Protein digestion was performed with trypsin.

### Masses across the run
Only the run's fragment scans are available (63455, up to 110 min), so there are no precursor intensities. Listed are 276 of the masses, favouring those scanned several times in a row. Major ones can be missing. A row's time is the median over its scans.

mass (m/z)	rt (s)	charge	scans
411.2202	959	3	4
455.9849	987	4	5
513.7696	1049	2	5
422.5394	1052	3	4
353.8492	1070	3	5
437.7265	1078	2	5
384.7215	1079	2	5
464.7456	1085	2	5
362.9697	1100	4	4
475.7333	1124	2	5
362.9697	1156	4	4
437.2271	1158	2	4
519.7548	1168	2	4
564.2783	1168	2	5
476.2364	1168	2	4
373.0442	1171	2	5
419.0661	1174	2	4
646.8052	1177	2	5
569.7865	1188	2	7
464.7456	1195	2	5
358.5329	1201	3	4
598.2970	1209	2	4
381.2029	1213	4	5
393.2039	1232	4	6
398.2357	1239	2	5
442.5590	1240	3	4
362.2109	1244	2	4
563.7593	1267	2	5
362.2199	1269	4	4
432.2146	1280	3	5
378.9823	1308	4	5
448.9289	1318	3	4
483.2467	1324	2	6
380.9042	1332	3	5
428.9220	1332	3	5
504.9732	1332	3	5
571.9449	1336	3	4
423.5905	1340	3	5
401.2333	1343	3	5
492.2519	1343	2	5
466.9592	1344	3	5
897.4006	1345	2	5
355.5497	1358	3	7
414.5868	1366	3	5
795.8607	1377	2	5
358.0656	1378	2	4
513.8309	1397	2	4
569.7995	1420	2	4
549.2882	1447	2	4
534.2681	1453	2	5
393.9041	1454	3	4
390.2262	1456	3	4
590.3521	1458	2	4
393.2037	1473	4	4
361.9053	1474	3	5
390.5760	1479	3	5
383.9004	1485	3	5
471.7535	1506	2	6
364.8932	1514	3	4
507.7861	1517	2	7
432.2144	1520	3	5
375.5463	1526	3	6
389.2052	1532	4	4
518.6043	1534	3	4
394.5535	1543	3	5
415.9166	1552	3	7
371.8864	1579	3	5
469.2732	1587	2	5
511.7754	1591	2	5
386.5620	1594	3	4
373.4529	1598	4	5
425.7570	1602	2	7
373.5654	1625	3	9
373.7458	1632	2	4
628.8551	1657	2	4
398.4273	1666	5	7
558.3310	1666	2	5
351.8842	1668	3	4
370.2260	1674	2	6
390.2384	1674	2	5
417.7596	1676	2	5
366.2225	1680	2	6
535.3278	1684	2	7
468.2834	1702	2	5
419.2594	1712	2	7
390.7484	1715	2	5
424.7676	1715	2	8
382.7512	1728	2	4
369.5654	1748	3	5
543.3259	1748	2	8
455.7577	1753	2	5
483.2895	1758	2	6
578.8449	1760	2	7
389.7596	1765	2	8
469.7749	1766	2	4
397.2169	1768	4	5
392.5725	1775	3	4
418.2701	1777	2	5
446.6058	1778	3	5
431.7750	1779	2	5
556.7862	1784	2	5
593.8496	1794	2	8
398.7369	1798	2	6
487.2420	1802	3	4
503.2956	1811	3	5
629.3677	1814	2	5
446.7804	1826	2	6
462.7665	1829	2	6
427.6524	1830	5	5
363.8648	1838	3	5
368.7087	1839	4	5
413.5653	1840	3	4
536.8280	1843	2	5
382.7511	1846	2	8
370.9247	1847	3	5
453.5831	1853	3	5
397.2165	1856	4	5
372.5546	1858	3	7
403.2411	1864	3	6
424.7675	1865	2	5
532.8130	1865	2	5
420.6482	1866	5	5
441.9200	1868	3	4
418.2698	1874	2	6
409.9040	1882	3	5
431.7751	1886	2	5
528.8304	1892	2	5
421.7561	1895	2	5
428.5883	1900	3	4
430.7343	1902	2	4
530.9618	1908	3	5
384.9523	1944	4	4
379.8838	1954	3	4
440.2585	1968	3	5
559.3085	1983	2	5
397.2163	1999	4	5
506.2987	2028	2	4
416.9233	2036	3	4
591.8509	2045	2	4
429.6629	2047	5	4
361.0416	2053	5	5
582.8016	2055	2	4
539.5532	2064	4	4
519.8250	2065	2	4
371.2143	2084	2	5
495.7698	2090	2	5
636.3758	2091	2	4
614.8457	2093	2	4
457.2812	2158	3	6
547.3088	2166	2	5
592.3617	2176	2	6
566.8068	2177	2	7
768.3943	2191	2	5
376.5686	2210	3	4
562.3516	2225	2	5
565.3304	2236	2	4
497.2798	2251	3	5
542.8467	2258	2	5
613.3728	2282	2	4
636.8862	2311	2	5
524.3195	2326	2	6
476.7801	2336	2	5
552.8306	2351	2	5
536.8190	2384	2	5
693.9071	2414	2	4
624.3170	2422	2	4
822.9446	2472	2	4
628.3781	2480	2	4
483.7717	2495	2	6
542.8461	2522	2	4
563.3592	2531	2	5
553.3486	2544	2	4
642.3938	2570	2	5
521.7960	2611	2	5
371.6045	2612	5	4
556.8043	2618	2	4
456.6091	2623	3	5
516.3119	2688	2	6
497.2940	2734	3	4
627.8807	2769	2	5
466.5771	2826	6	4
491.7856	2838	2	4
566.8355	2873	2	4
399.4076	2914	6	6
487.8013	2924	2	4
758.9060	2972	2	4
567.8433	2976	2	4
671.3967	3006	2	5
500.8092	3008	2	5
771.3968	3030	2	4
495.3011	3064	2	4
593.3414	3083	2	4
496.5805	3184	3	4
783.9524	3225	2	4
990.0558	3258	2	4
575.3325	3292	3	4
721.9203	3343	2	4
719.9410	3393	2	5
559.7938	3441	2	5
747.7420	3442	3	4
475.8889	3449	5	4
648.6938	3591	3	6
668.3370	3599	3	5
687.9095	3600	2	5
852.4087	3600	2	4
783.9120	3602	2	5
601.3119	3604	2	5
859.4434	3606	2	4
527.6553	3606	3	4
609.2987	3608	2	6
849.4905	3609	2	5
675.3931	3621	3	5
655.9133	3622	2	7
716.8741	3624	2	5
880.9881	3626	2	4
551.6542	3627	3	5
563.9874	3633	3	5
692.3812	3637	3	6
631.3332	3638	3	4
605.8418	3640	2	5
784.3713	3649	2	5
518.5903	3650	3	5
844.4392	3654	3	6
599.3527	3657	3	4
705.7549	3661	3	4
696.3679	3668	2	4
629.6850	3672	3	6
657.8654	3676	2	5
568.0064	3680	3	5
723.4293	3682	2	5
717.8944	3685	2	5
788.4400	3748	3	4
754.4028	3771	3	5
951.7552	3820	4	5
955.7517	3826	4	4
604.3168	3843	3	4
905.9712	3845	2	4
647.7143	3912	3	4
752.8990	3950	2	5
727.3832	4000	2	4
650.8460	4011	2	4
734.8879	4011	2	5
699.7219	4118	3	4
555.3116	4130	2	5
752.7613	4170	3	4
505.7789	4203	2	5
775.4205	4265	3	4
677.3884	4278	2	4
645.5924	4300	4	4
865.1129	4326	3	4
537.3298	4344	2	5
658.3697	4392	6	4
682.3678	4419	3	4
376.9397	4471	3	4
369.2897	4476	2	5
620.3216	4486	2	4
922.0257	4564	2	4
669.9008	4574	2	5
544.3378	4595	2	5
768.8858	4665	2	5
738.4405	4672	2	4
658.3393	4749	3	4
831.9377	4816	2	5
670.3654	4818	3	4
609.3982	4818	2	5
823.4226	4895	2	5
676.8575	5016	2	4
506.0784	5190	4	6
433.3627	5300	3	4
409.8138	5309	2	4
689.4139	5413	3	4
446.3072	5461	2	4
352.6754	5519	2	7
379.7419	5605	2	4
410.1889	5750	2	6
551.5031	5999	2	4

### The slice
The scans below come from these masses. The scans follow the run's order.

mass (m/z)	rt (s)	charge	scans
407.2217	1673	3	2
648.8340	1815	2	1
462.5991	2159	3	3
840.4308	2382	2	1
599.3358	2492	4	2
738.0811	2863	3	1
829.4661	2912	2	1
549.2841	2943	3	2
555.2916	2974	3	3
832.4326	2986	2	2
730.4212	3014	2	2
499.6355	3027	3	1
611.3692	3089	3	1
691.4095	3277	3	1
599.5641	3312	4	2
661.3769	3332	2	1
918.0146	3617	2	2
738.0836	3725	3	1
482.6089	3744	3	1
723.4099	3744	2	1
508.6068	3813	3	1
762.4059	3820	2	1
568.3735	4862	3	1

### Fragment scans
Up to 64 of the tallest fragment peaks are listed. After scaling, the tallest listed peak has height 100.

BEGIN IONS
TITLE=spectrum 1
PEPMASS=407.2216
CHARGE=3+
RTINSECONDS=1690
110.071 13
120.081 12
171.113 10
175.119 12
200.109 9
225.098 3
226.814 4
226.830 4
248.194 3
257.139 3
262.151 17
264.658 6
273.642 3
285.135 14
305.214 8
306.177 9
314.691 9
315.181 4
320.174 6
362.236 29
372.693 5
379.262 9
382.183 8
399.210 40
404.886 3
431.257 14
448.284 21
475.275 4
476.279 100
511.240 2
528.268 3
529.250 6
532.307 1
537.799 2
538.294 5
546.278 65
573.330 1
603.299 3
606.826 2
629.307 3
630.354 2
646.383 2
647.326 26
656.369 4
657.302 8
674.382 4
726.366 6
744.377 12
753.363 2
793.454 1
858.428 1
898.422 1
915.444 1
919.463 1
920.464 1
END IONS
Fragment matches: 476.28 [b2] | 546.28 [y4] | 399.21 [y3] | 362.24 [b1] | 647.33 [y5] | 448.28 [a2] | 262.15 [y2] | 285.14 [internal FH] | 110.07 [immonium H] | 120.08 [immonium F] | 744.38 [y6] | 175.12 [y1] | 200.11 [y3++] | 305.21 [cleaved tag] | 382.18 [y3-NH3] | 726.37 [y6-H2O] | 529.25 [y4-NH3] | 372.69 [y6++] | 656.37 [b4-H2O] | 674.38 [b4] | 225.10 [internal HS] | 273.64 [y4++] | 528.27 [y4-H2O] | 257.14 [internal FH-CO] | 646.38 [a4] | 858.43 [y7] | 573.33 [b3]
Best candidate: [TMTpro]-GNPTFHSR - secure

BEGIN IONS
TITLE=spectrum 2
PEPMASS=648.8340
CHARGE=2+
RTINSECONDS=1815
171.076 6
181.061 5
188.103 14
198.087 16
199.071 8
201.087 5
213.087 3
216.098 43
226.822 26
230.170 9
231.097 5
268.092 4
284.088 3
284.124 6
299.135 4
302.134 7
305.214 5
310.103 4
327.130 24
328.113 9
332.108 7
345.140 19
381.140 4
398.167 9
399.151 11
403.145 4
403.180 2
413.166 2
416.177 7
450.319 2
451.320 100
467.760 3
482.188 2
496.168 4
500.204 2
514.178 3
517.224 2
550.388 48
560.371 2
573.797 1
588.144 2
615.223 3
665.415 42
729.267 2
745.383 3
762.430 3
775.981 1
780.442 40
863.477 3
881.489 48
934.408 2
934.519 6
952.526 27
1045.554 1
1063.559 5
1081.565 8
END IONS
Fragment matches: 451.32 [y1] | 550.39 [y2] | 881.49 [y5] | 216.10 [b2] | 665.42 [y3] | 780.44 [y4] | 952.53 [y6] | 327.13 [b3-H2O] | 345.14 [b3] | 198.09 [b2-H2O] | 188.10 [a2] | 399.15 [b4-NH3] | 398.17 [b4-H2O] | 328.11 [b3-NH3] | 199.07 [b2-NH3] | 1081.57 [y7] | 416.18 [b4] | 302.13 [internal TEA] | 332.11 [internal TDD] | 934.52 [y6-H2O] | 284.12 [internal TEA-H2O] | 305.21 [cleaved tag] | 1063.56 [y7-H2O] | 231.10 [internal TE] | 201.09 [internal EA] | 403.15 [internal ATDD] | 213.09 [internal TE-H2O] | 762.43 [y4-H2O] | 863.48 [y5-H2O] | 615.22 [b6-NH3] | 467.76 [y6-H2O++] | 403.18 [internal TEAT] | 517.22 [b5] | 729.27 [b7-H2O]
Best candidate: NTEATDDVK[TMTpro] - secure

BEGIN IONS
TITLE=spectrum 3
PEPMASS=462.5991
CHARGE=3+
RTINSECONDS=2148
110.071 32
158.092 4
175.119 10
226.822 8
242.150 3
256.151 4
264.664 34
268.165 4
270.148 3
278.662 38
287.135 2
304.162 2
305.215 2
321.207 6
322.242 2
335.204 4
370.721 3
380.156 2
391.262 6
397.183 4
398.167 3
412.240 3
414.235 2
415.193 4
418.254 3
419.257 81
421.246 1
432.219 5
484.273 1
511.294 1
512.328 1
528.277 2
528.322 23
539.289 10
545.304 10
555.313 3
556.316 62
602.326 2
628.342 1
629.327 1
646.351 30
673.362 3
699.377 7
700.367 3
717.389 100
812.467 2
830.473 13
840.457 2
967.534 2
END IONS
Fragment matches: 717.39 [y6] | 419.26 [b1] | 556.32 [b2] | 278.66 [b2++] | 110.07 [immonium H] | 646.35 [y5] | 528.32 [a2] | 830.47 [y7] | 539.29 [b2-NH3] | 175.12 [y1] | 545.30 [y4] | 699.38 [y6-H2O] | 391.26 [a1] | 432.22 [y3] | 415.19 [y3-NH3] | 158.09 [y1-NH3] | 335.20 [b3++] | 412.24 [b5-H2O++] | 242.15 [internal LQ] | 700.37 [y6-NH3] | 270.15 [b2-NH3++] | 370.72 [b4++] | 287.14 [y2-NH3] | 304.16 [y2] | 528.28 [y4-NH3] | 305.22 [cleaved tag] | 414.24 [internal ATLQ] | 967.53 [y8] | 812.47 [y7-H2O] | 628.34 [y5-H2O] | 484.27 [y8++] | 421.25 [b5++] | 629.33 [y5-NH3]
Best candidate: [TMTpro]-NHIATLQER - secure

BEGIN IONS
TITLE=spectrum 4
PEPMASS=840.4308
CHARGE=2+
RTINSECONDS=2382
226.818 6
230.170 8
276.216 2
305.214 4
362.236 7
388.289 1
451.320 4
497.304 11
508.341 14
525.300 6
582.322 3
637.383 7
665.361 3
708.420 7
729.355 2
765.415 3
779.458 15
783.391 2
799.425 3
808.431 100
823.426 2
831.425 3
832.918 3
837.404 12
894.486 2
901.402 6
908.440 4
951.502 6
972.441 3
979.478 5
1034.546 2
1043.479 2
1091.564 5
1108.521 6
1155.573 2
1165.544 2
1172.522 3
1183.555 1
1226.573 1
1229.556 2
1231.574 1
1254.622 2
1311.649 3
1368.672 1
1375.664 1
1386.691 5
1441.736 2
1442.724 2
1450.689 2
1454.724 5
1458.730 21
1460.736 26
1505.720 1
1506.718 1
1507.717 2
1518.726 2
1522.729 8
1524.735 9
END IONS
Fragment matches: 808.43 [precursor-CH4SO++] | 779.46 [y5] | 508.34 [y2] | 837.40 [b6-CH4SO] | 497.30 [a2] | 362.24 [b1] | 637.38 [y3] | 708.42 [y4] | 1108.52 [b9-CH4SO] | 901.40 [b6] | 951.50 [y7] | 525.30 [b2] | 979.48 [b8-CH4SO] | 1091.56 [y9-CH4SO] | 908.44 [b7-CH4SO] | 305.21 [cleaved tag] | 451.32 [y1] | 582.32 [b3] | 831.43 [precursor-H2O++] | 1172.52 [b9] | 972.44 [b7] | 665.36 [b4-CH4SO] | 1254.62 [y10-CH4SO] | 1043.48 [b8] | 1034.55 [y8-CH4SO] | 1155.57 [y9] | 894.49 [y6] | 729.36 [b4] | 1165.54 [b10-CH4SO]
Best candidate: [TMTpro]-GYGM[Oxidation]GDAAEGK[TMTpro] - secure

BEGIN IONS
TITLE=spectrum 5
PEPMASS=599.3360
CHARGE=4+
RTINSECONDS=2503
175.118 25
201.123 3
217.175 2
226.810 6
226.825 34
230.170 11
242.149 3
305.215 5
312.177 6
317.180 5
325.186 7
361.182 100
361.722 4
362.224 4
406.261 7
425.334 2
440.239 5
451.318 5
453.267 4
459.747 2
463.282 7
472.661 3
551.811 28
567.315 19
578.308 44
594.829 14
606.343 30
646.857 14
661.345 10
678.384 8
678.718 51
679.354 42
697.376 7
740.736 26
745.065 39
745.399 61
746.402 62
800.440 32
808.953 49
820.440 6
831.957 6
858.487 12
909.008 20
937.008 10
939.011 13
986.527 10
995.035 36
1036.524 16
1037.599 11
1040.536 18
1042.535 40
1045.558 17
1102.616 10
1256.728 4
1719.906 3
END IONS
Fragment matches: 361.18 [y3] | 678.72 [b14+++] | 808.95 [y12++] | 578.31 [b3] | 679.35 [b4] | 995.04 [y16++] | 800.44 [y12-NH3++] | 606.34 [y14+++] | 551.81 [y7++] | 740.74 [b16+++] | 175.12 [y1] | 909.01 [y14++] | 646.86 [b10++] | 594.83 [precursor-H2O++++] | 858.49 [y13++] | 661.35 [b4-H2O] | 1102.62 [y7] | 986.53 [y16-NH3++] | 406.26 [b1] | 463.28 [b2] | 305.22 [cleaved tag] | 453.27 [y9+++] | 201.12 [internal TV]
Best candidate: [TMTpro]-TGDTVTGTVRPPK[TMTpro]DGER - secure

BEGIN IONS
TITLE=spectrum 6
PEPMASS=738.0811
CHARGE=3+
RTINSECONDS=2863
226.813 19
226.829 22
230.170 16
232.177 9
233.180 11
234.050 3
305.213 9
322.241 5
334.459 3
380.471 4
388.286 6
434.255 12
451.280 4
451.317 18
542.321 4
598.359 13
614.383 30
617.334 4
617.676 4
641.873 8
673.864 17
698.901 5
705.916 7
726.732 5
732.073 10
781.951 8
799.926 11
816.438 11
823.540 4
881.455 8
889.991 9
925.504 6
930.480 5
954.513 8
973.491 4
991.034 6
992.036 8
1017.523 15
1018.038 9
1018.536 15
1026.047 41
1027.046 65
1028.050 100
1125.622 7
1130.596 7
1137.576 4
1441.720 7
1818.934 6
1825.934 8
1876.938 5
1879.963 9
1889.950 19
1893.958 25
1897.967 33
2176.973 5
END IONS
Fragment matches: 614.38 [y2] | 451.32 [y1] | 598.36 [b5++] | 434.26 [b1] | 816.44 [y4] | 799.93 [b9++] | 732.07 [precursor-H2O+++] | 305.21 [cleaved tag] | 889.99 [y10++] | 641.87 [b6++] | 781.95 [y8++] | 881.46 [b10++] | 1130.60 [y7] | 930.48 [y5] | 698.90 [b7++]
Best candidate: [TMTpro]-ESEK[TMTpro]LSNSDYK[TMTpro] - secure

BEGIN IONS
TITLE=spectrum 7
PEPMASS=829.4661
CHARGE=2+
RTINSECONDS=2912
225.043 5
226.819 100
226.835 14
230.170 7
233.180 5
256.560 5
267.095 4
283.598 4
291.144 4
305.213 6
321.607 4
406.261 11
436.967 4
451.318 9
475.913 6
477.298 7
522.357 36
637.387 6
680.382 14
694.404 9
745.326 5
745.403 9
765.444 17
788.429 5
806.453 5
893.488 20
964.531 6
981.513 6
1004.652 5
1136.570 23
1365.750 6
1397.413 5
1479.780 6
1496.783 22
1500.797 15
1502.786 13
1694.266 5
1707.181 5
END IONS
Fragment matches: 522.36 [y2] | 1136.57 [b9] | 893.49 [b6] | 765.44 [y5] | 406.26 [b1] | 694.40 [y4] | 451.32 [y1] | 477.30 [b2] | 637.39 [y3] | 305.21 [cleaved tag] | 964.53 [b7] | 981.51 [y7]
Best candidate: [TMTpro]-TASLTDAGN[Deamidated]AK[TMTpro] - secure

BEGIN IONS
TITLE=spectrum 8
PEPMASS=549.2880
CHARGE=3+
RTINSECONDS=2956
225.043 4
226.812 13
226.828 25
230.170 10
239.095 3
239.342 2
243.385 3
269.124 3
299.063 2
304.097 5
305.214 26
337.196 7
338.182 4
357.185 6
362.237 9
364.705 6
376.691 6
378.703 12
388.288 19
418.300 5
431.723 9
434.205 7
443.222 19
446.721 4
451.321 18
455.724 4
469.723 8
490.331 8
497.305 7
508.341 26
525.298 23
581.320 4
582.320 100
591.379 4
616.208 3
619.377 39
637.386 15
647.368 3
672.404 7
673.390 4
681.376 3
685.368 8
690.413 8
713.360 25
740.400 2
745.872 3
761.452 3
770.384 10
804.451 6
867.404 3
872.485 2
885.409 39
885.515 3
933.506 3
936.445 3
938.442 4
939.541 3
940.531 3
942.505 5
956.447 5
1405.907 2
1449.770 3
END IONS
Fragment matches: no assignments
Best candidate: unknown

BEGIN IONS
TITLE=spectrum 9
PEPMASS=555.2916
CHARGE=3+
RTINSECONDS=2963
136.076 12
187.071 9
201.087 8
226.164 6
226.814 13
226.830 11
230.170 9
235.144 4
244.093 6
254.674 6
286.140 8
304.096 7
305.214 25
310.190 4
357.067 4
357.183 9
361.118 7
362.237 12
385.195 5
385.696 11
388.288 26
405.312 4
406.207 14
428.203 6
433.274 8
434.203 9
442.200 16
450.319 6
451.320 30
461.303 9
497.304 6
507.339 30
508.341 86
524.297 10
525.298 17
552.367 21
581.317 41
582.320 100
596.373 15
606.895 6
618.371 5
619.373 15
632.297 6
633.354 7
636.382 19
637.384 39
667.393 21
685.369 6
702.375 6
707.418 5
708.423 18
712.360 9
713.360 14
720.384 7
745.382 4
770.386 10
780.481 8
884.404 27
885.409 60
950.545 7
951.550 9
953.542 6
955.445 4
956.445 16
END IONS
Compared with scan 4, this peptide measures about 15.99 Da lighter. Shared peaks include scan 4's b1, b2, b3, y1, y2, y3 and y4. Shifted by that mass: scan 4's b4 to 713.36, b6 to 885.41, b7 to 956.45.
Fragment matches: 582.32 [b3] | 508.34 [y2] | 885.41 [b6] | 637.38 [y3] | 451.32 [y1] | 305.21 [cleaved tag] | 708.42 [y4] | 525.30 [b2] | 956.45 [b7] | 619.37 [y3-H2O] | 713.36 [b4] | 362.24 [b1] | 136.08 [immonium Y] | 770.39 [b5] | 187.07 [internal DA] | 201.09 [internal AE] | 304.10 [internal MGD] | 361.12 [internal GMGD] | 254.67 [y2++] | 226.16 [y1++] | 497.30 [a2] | 244.09 [internal GDA] | 685.37 [a4] | 310.19 [y3-H2O++]
Best candidate: [TMTpro]-GYGMGDAAEGK[TMTpro] - secure

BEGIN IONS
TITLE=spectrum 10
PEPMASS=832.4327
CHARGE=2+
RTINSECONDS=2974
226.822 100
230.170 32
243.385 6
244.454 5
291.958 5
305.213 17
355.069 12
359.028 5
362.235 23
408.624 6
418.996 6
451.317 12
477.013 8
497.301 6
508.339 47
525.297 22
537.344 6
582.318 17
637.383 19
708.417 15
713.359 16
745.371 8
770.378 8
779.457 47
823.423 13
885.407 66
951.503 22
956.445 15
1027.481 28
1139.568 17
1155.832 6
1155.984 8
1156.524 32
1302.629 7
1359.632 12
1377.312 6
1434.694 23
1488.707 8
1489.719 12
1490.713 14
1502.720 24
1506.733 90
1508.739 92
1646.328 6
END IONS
The same neutral mass as scan 9, at another charge and at about the same time. Shared peaks include that scan's b4, b5, b6, b7, y1, y2, y3 and y4.
Fragment matches: 885.41 [b6] | 508.34 [y2] | 779.46 [y5] | 1156.52 [b9] | 1027.48 [b8] | 362.24 [b1] | 525.30 [b2] | 951.50 [y7] | 637.38 [y3] | 582.32 [b3] | 305.21 [cleaved tag] | 1139.57 [y9] | 713.36 [b4] | 708.42 [y4] | 956.45 [b7] | 823.42 [precursor-H2O++] | 451.32 [y1] | 770.38 [b5] | 1302.63 [y10] | 497.30 [a2]
Best candidate: [TMTpro]-GYGMGDAAEGK[TMTpro] - secure

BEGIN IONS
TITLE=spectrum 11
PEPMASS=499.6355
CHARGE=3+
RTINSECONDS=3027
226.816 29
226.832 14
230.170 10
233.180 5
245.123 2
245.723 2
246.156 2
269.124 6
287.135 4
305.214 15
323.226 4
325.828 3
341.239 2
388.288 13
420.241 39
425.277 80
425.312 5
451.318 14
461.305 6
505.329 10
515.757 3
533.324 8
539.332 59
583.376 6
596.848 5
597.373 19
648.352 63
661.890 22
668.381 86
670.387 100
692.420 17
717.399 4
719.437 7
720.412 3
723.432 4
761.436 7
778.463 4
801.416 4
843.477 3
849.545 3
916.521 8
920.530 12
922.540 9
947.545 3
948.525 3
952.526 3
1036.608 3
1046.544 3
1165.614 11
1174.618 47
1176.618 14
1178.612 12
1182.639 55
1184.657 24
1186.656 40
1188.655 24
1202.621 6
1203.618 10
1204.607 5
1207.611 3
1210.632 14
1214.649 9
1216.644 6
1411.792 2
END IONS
Fragment matches: 425.28 [y4++] | 648.35 [b3] | 539.33 [y6++] | 420.24 [b1] | 661.89 [b6++] | 597.37 [b5++] | 305.21 [cleaved tag] | 505.33 [a2] | 533.32 [b2] | 761.44 [b4] | 719.44 [y3-NH3] | 287.14 [y2-NH3] | 849.55 [y4] | 947.55 [y5-NH3]
Best candidate: [TMTpro]-DLDLK[TMTpro]ER - secure

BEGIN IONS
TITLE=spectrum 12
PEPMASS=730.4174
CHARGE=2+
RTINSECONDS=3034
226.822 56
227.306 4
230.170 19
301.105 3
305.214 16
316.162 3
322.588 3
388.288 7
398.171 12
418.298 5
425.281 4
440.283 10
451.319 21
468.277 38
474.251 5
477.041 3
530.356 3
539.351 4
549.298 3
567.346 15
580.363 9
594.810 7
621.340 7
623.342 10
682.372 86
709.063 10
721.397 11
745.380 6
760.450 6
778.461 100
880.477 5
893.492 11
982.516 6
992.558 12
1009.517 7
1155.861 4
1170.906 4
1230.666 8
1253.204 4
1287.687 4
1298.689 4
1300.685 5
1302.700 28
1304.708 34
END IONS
Fragment matches: 778.46 [y4] | 682.37 [b3] | 468.28 [b1] | 451.32 [y1] | 305.21 [cleaved tag] | 567.35 [b2] | 992.56 [y6] | 893.49 [y5] | 440.28 [a1] | 580.36 [y2] | 1009.52 [b6] | 760.45 [y4-H2O] | 880.48 [b5] | 539.35 [a2]
Best candidate: [TMTpro]-YVDPTEK[TMTpro] - secure

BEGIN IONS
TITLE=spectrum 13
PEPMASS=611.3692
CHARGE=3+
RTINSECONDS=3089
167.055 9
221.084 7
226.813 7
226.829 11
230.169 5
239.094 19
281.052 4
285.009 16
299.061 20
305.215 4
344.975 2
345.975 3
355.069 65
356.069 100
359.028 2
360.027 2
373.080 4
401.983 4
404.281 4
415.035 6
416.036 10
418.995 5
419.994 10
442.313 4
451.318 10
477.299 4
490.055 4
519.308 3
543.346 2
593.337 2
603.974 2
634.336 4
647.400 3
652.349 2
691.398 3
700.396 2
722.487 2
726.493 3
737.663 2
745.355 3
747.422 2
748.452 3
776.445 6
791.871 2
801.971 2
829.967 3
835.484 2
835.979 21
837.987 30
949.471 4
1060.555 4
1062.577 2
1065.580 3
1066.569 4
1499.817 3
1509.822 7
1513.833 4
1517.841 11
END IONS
Fragment matches: 451.32 [y1] | 442.31 [y2++] | 305.22 [cleaved tag] | 404.28 [b1] | 949.47 [b6] | 634.34 [b3] | 519.31 [b2] | 691.40 [b7++] | 747.42 [b4] | 543.35 [y4++]
Best candidate: [TMTpro]-VDDISDK[TMTpro]K[TMTpro] - probable

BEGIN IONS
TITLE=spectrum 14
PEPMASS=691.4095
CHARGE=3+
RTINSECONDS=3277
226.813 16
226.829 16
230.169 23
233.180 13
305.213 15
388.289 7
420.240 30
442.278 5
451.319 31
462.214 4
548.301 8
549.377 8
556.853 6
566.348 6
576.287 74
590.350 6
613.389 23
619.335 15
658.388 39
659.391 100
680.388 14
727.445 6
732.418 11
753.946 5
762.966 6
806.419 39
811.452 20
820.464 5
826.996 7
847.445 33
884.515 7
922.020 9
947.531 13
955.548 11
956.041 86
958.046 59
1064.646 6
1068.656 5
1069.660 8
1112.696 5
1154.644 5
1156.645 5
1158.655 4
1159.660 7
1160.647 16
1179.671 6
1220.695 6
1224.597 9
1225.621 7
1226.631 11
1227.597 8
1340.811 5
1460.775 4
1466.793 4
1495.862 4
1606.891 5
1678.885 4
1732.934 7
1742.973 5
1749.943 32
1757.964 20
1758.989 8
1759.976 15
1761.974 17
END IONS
Fragment matches: 847.45 [b5] | 451.32 [y1] | 420.24 [b1] | 613.39 [y5++] | 811.45 [b9++] | 619.34 [b3] | 305.21 [cleaved tag] | 680.39 [y3] | 732.42 [b4] | 548.30 [b2] | 827.00 [y9++] | 556.85 [y4++] | 566.35 [y2] | 727.45 [y7++] | 762.97 [y8++] | 1340.81 [y6] | 1112.70 [y4] | 753.95 [b8++]
Best candidate: [TMTpro]-DQAIDLK[TMTpro]NDK[TMTpro] - secure

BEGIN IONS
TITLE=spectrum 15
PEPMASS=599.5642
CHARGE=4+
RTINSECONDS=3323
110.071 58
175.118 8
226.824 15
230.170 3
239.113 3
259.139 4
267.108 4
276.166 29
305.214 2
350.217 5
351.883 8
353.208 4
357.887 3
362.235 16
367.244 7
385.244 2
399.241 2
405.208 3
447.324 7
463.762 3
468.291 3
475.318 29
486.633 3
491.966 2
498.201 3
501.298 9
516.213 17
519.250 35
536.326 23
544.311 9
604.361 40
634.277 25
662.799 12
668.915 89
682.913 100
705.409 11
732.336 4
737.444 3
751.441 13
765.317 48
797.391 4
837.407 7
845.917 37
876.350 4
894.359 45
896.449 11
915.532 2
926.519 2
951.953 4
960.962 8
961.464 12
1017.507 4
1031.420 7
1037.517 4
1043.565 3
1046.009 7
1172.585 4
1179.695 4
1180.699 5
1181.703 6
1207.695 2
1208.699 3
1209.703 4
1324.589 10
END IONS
Fragment matches: 682.91 [b10++] | 110.07 [immonium H] | 765.32 [y6] | 894.36 [y7] | 604.36 [b3] | 845.92 [y14++] | 519.25 [y4] | 475.32 [b2] | 276.17 [y2] | 634.28 [y5] | 536.33 [b7++] | 516.21 [y8++] | 362.24 [b1] | 751.44 [b11++] | 961.46 [y16++ iso1] | 662.80 [y11++] | 705.41 [b4] | 896.45 [y15++] | 1324.59 [y11] | 501.30 [b11+++] | 544.31 [b12+++] | 175.12 [y1] | 960.96 [y16++] | 1031.42 [y8] | 837.41 [y14-NH3++] | 367.24 [internal PLR] | 447.32 [a2] | 732.34 [y12-NH3++] | 951.95 [y16-H2O++] | 876.35 [y7-H2O] | 267.11 [internal HE] | 797.39 [y13++] | 259.14 [y2-NH3] | 1017.51 [y17++] | 239.11 [internal HE-CO] | 405.21 [y3] | 468.29 [internal TPLR] | 305.21 [cleaved tag]
Best candidate: [TMTpro]-GLETPLRPPVHEMDNETR - secure

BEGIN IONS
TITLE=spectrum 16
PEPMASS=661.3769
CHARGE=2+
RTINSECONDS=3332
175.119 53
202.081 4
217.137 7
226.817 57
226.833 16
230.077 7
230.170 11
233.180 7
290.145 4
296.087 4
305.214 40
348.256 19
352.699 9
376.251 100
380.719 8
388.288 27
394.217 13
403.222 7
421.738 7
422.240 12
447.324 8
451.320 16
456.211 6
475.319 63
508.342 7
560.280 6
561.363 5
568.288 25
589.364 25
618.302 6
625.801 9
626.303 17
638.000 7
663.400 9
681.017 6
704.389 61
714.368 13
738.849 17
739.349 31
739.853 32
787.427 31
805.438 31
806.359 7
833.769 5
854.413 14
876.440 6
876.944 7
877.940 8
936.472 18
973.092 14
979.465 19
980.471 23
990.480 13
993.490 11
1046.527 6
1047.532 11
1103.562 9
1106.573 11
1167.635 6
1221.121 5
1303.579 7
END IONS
Fragment matches: no assignments
Best candidate: not identified

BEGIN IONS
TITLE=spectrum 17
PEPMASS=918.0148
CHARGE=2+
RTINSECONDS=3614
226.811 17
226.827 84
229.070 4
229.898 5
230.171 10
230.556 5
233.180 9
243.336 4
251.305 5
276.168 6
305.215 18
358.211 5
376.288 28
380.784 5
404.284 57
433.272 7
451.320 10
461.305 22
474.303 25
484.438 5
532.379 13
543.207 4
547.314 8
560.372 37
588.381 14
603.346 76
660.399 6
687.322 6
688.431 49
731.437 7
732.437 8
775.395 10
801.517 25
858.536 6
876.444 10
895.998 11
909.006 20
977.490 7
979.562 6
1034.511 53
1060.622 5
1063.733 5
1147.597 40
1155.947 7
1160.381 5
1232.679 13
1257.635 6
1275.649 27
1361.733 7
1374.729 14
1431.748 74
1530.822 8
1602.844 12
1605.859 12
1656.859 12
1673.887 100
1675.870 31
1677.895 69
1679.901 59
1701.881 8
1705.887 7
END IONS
Fragment matches: 603.35 [y5] | 1431.75 [y14] | 404.28 [b1] | 1034.51 [y10] | 688.43 [b4] | 1147.60 [y11] | 560.37 [b3] | 376.29 [a1] | 1275.65 [y12] | 474.30 [y4] | 801.52 [b5] | 461.31 [b2] | 909.01 [precursor-H2O++] | 305.22 [cleaved tag] | 1374.73 [y13] | 532.38 [a3] | 1232.68 [b10] | 876.44 [y8] | 775.40 [y7] | 1361.73 [b11] | 977.49 [y9] | 1257.64 [y12-H2O] | 858.54 [b6] | 276.17 [y2] | 1060.62 [b8] | 358.21 [y3-NH3]
Best candidate: [TMTpro]-VGVQIGTTGDEVVTR - secure

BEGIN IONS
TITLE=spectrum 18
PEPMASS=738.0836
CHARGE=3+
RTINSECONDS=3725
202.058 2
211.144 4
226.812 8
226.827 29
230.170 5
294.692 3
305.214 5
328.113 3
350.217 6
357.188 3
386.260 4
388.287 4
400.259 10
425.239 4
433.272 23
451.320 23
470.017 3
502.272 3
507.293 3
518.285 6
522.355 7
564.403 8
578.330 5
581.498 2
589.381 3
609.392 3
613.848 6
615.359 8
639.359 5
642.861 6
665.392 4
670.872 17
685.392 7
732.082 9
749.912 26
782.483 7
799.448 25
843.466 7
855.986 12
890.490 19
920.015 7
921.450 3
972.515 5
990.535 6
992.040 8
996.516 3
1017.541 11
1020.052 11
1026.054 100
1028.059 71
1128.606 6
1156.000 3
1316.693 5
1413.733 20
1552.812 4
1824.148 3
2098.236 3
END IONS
Fragment matches: 749.91 [b11++] | 799.45 [b12++] | 433.27 [b1] | 1413.73 [y13] | 890.49 [y16++] | 855.99 [b13++] | 400.26 [b4++] | 732.08 [precursor-H2O+++] | 615.36 [y5] | 920.02 [b14++] | 782.48 [b4-NH3] | 685.39 [b10++] | 843.47 [y7] | 1128.61 [y10] | 305.21 [cleaved tag] | 972.52 [y8] | 1316.69 [y12] | 1552.81 [y14-NH3] | 502.27 [y4] | 357.19 [y3-NH3]
Best candidate: [TMTpro]-QPIRPTSVGEEVLQQAR - secure

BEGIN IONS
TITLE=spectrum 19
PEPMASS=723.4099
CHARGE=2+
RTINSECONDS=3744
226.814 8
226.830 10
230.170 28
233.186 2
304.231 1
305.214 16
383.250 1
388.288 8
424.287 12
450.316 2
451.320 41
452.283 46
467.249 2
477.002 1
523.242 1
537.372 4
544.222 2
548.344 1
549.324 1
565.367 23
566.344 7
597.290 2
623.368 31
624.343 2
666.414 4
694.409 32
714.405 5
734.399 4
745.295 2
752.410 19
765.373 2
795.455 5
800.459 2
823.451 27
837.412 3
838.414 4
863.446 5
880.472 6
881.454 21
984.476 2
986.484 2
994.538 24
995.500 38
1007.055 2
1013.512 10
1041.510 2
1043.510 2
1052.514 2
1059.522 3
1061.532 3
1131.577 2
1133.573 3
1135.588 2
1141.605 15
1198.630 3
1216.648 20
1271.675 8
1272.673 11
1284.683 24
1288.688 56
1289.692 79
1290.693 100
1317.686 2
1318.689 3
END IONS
Fragment matches: 452.28 [b1] | 451.32 [y1] | 995.50 [b6] | 694.41 [b3] | 623.37 [y3] | 823.45 [b4] | 994.54 [y6] | 565.37 [b2] | 881.45 [y5] | 752.41 [y4] | 305.21 [cleaved tag] | 424.29 [a1] | 566.34 [y2] | 880.47 [b5] | 795.46 [a4] | 714.41 [precursor-H2O++] | 863.45 [y5-H2O] | 537.37 [a2] | 666.41 [a3] | 734.40 [y4-H2O] | 549.32 [y2-NH3]
Best candidate: [TMTpro]-FLEEGDK[TMTpro] - secure

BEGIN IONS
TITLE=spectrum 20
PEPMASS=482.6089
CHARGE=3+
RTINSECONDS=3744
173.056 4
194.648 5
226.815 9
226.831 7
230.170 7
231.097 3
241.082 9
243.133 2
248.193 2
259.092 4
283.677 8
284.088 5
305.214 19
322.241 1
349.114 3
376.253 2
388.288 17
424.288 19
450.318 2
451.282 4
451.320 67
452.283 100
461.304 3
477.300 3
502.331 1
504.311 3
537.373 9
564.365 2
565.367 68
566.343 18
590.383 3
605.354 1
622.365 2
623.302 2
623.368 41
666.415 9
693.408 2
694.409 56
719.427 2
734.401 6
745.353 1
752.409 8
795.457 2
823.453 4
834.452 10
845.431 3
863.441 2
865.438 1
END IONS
Same neutral mass as scan 19, at another charge and at about the same time. Recurring here: scan 19's b1, b2, b3, b4, y1, y2, y3 and y4.
Fragment matches: 452.28 [b1] | 565.37 [b2] | 451.32 [y1] | 694.41 [b3] | 623.37 [y3] | 305.21 [cleaved tag] | 424.29 [a1] | 566.34 [y2] | 666.42 [a3] | 537.37 [a2] | 241.08 [internal EE-H2O] | 752.41 [y4] | 283.68 [y2++] | 734.40 [y4-H2O] | 259.09 [internal EE] | 823.45 [b4] | 173.06 [internal GD] | 231.10 [internal EE-CO] | 243.13 [internal LE] | 795.46 [a4] | 863.44 [y5-H2O] | 605.35 [y3-H2O]
Best candidate: [TMTpro]-FLEEGDK[TMTpro] - secure

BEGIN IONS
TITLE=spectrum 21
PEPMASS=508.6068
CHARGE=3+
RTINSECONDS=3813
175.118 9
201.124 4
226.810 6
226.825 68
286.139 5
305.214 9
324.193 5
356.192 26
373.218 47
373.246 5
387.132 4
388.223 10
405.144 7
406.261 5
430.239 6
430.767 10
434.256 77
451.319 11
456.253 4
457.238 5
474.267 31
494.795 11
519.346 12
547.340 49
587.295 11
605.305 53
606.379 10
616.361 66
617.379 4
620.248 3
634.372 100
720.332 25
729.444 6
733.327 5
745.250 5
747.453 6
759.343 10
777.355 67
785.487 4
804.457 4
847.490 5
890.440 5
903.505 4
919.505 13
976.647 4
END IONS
Fragment matches: 634.37 [b3] | 434.26 [b1] | 777.36 [y7] | 616.36 [b3-H2O] | 605.31 [y5] | 547.34 [b2] | 373.22 [y3] | 474.27 [y4] | 356.19 [y3-NH3] | 720.33 [y6] | 919.51 [b6] | 519.35 [a2] | 587.30 [y5-H2O] | 606.38 [a3] | 759.34 [y7-H2O] | 305.21 [cleaved tag] | 175.12 [y1] | 405.14 [internal GDMT] | 747.45 [b4] | 729.44 [b4-H2O] | 890.44 [y8] | 406.26 [a1] | 457.24 [y4-NH3] | 286.14 [internal IGD] | 201.12 [internal IS] | 456.25 [y4-H2O]
Best candidate: [TMTpro]-EISIGDMTPTR - secure

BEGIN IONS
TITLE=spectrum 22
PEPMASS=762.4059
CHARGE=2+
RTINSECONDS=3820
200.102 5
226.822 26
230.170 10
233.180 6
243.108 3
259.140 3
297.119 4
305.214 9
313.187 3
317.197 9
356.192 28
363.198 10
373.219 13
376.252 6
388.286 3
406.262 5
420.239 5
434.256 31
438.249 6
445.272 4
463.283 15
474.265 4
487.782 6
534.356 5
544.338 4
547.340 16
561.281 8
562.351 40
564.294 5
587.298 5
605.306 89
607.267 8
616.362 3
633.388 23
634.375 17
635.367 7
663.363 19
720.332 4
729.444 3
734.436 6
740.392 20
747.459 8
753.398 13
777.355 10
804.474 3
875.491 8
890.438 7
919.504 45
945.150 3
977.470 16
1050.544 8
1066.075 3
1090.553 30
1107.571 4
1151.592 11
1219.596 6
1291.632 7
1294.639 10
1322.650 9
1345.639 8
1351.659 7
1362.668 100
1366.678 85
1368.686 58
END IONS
Same neutral mass as scan 21, in a different charge state and at about the same time. The peaks in common include scan 21's b4, b6, y3, y4, y5, y6, y7 and y8.
Fragment matches: 605.31 [y5] | 919.50 [b6] | 434.26 [b1] | 1090.55 [y10] | 356.19 [y3-NH3] | 634.38 [b3] | 977.47 [y9] | 547.34 [b2] | 373.22 [y3] | 753.40 [precursor-H2O++] | 1151.59 [b8] | 777.36 [y7] | 305.21 [cleaved tag] | 1050.54 [b7] | 747.46 [b4] | 890.44 [y8] | 587.30 [y5-H2O] | 406.26 [a1] | 474.27 [y4] | 720.33 [y6] | 259.14 [y2-NH3] | 616.36 [b3-H2O] | 804.47 [b5] | 729.44 [b4-H2O]
Best candidate: [TMTpro]-EISIGDMTPTR - secure

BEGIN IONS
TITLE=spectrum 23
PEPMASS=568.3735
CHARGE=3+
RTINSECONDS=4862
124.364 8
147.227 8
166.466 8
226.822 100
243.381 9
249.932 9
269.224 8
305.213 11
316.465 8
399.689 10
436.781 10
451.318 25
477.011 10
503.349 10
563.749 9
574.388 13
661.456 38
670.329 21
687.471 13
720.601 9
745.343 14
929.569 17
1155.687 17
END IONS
Fragment matches: 661.46 [y3] | 451.32 [y1] | 929.57 [b7] | 574.39 [b3] | 687.47 [b4] | 305.21 [cleaved tag] | 503.35 [b2]
Best candidate: [TMTpro]-VVALNAGIPLK[TMTpro] - secure

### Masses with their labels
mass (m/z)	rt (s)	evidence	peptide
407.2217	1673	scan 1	[TMTpro]-GNPTFHSR
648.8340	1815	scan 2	NTEATDDVK[TMTpro]
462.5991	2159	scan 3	[TMTpro]-NHIATLQER
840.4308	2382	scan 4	[TMTpro]-GYGM[Oxidation]GDAAEGK[TMTpro]
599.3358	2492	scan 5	[TMTpro]-TGDTVTGTVRPPK[TMTpro]DGER
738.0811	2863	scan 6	[TMTpro]-ESEK[TMTpro]LSNSDYK[TMTpro]
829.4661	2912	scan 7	[TMTpro]-TASLTDAGN[Deamidated]AK[TMTpro]
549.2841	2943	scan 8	not assigned
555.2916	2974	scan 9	[TMTpro]-GYGMGDAAEGK[TMTpro]
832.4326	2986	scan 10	[TMTpro]-GYGMGDAAEGK[TMTpro]
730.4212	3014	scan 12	[TMTpro]-YVDPTEK[TMTpro]
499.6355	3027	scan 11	[TMTpro]-DLDLK[TMTpro]ER
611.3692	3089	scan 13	[TMTpro]-VDDISDK[TMTpro]K[TMTpro]
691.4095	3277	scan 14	[TMTpro]-DQAIDLK[TMTpro]NDK[TMTpro]
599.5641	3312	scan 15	[TMTpro]-GLETPLRPPVHEMDNETR
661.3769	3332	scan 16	not assigned
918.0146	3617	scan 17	[TMTpro]-VGVQIGTTGDEVVTR
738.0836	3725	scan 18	[TMTpro]-QPIRPTSVGEEVLQQAR
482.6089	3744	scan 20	[TMTpro]-FLEEGDK[TMTpro]
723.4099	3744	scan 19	[TMTpro]-FLEEGDK[TMTpro]
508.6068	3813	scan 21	[TMTpro]-EISIGDMTPTR
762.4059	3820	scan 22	[TMTpro]-EISIGDMTPTR
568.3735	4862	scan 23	[TMTpro]-VVALNAGIPLK[TMTpro]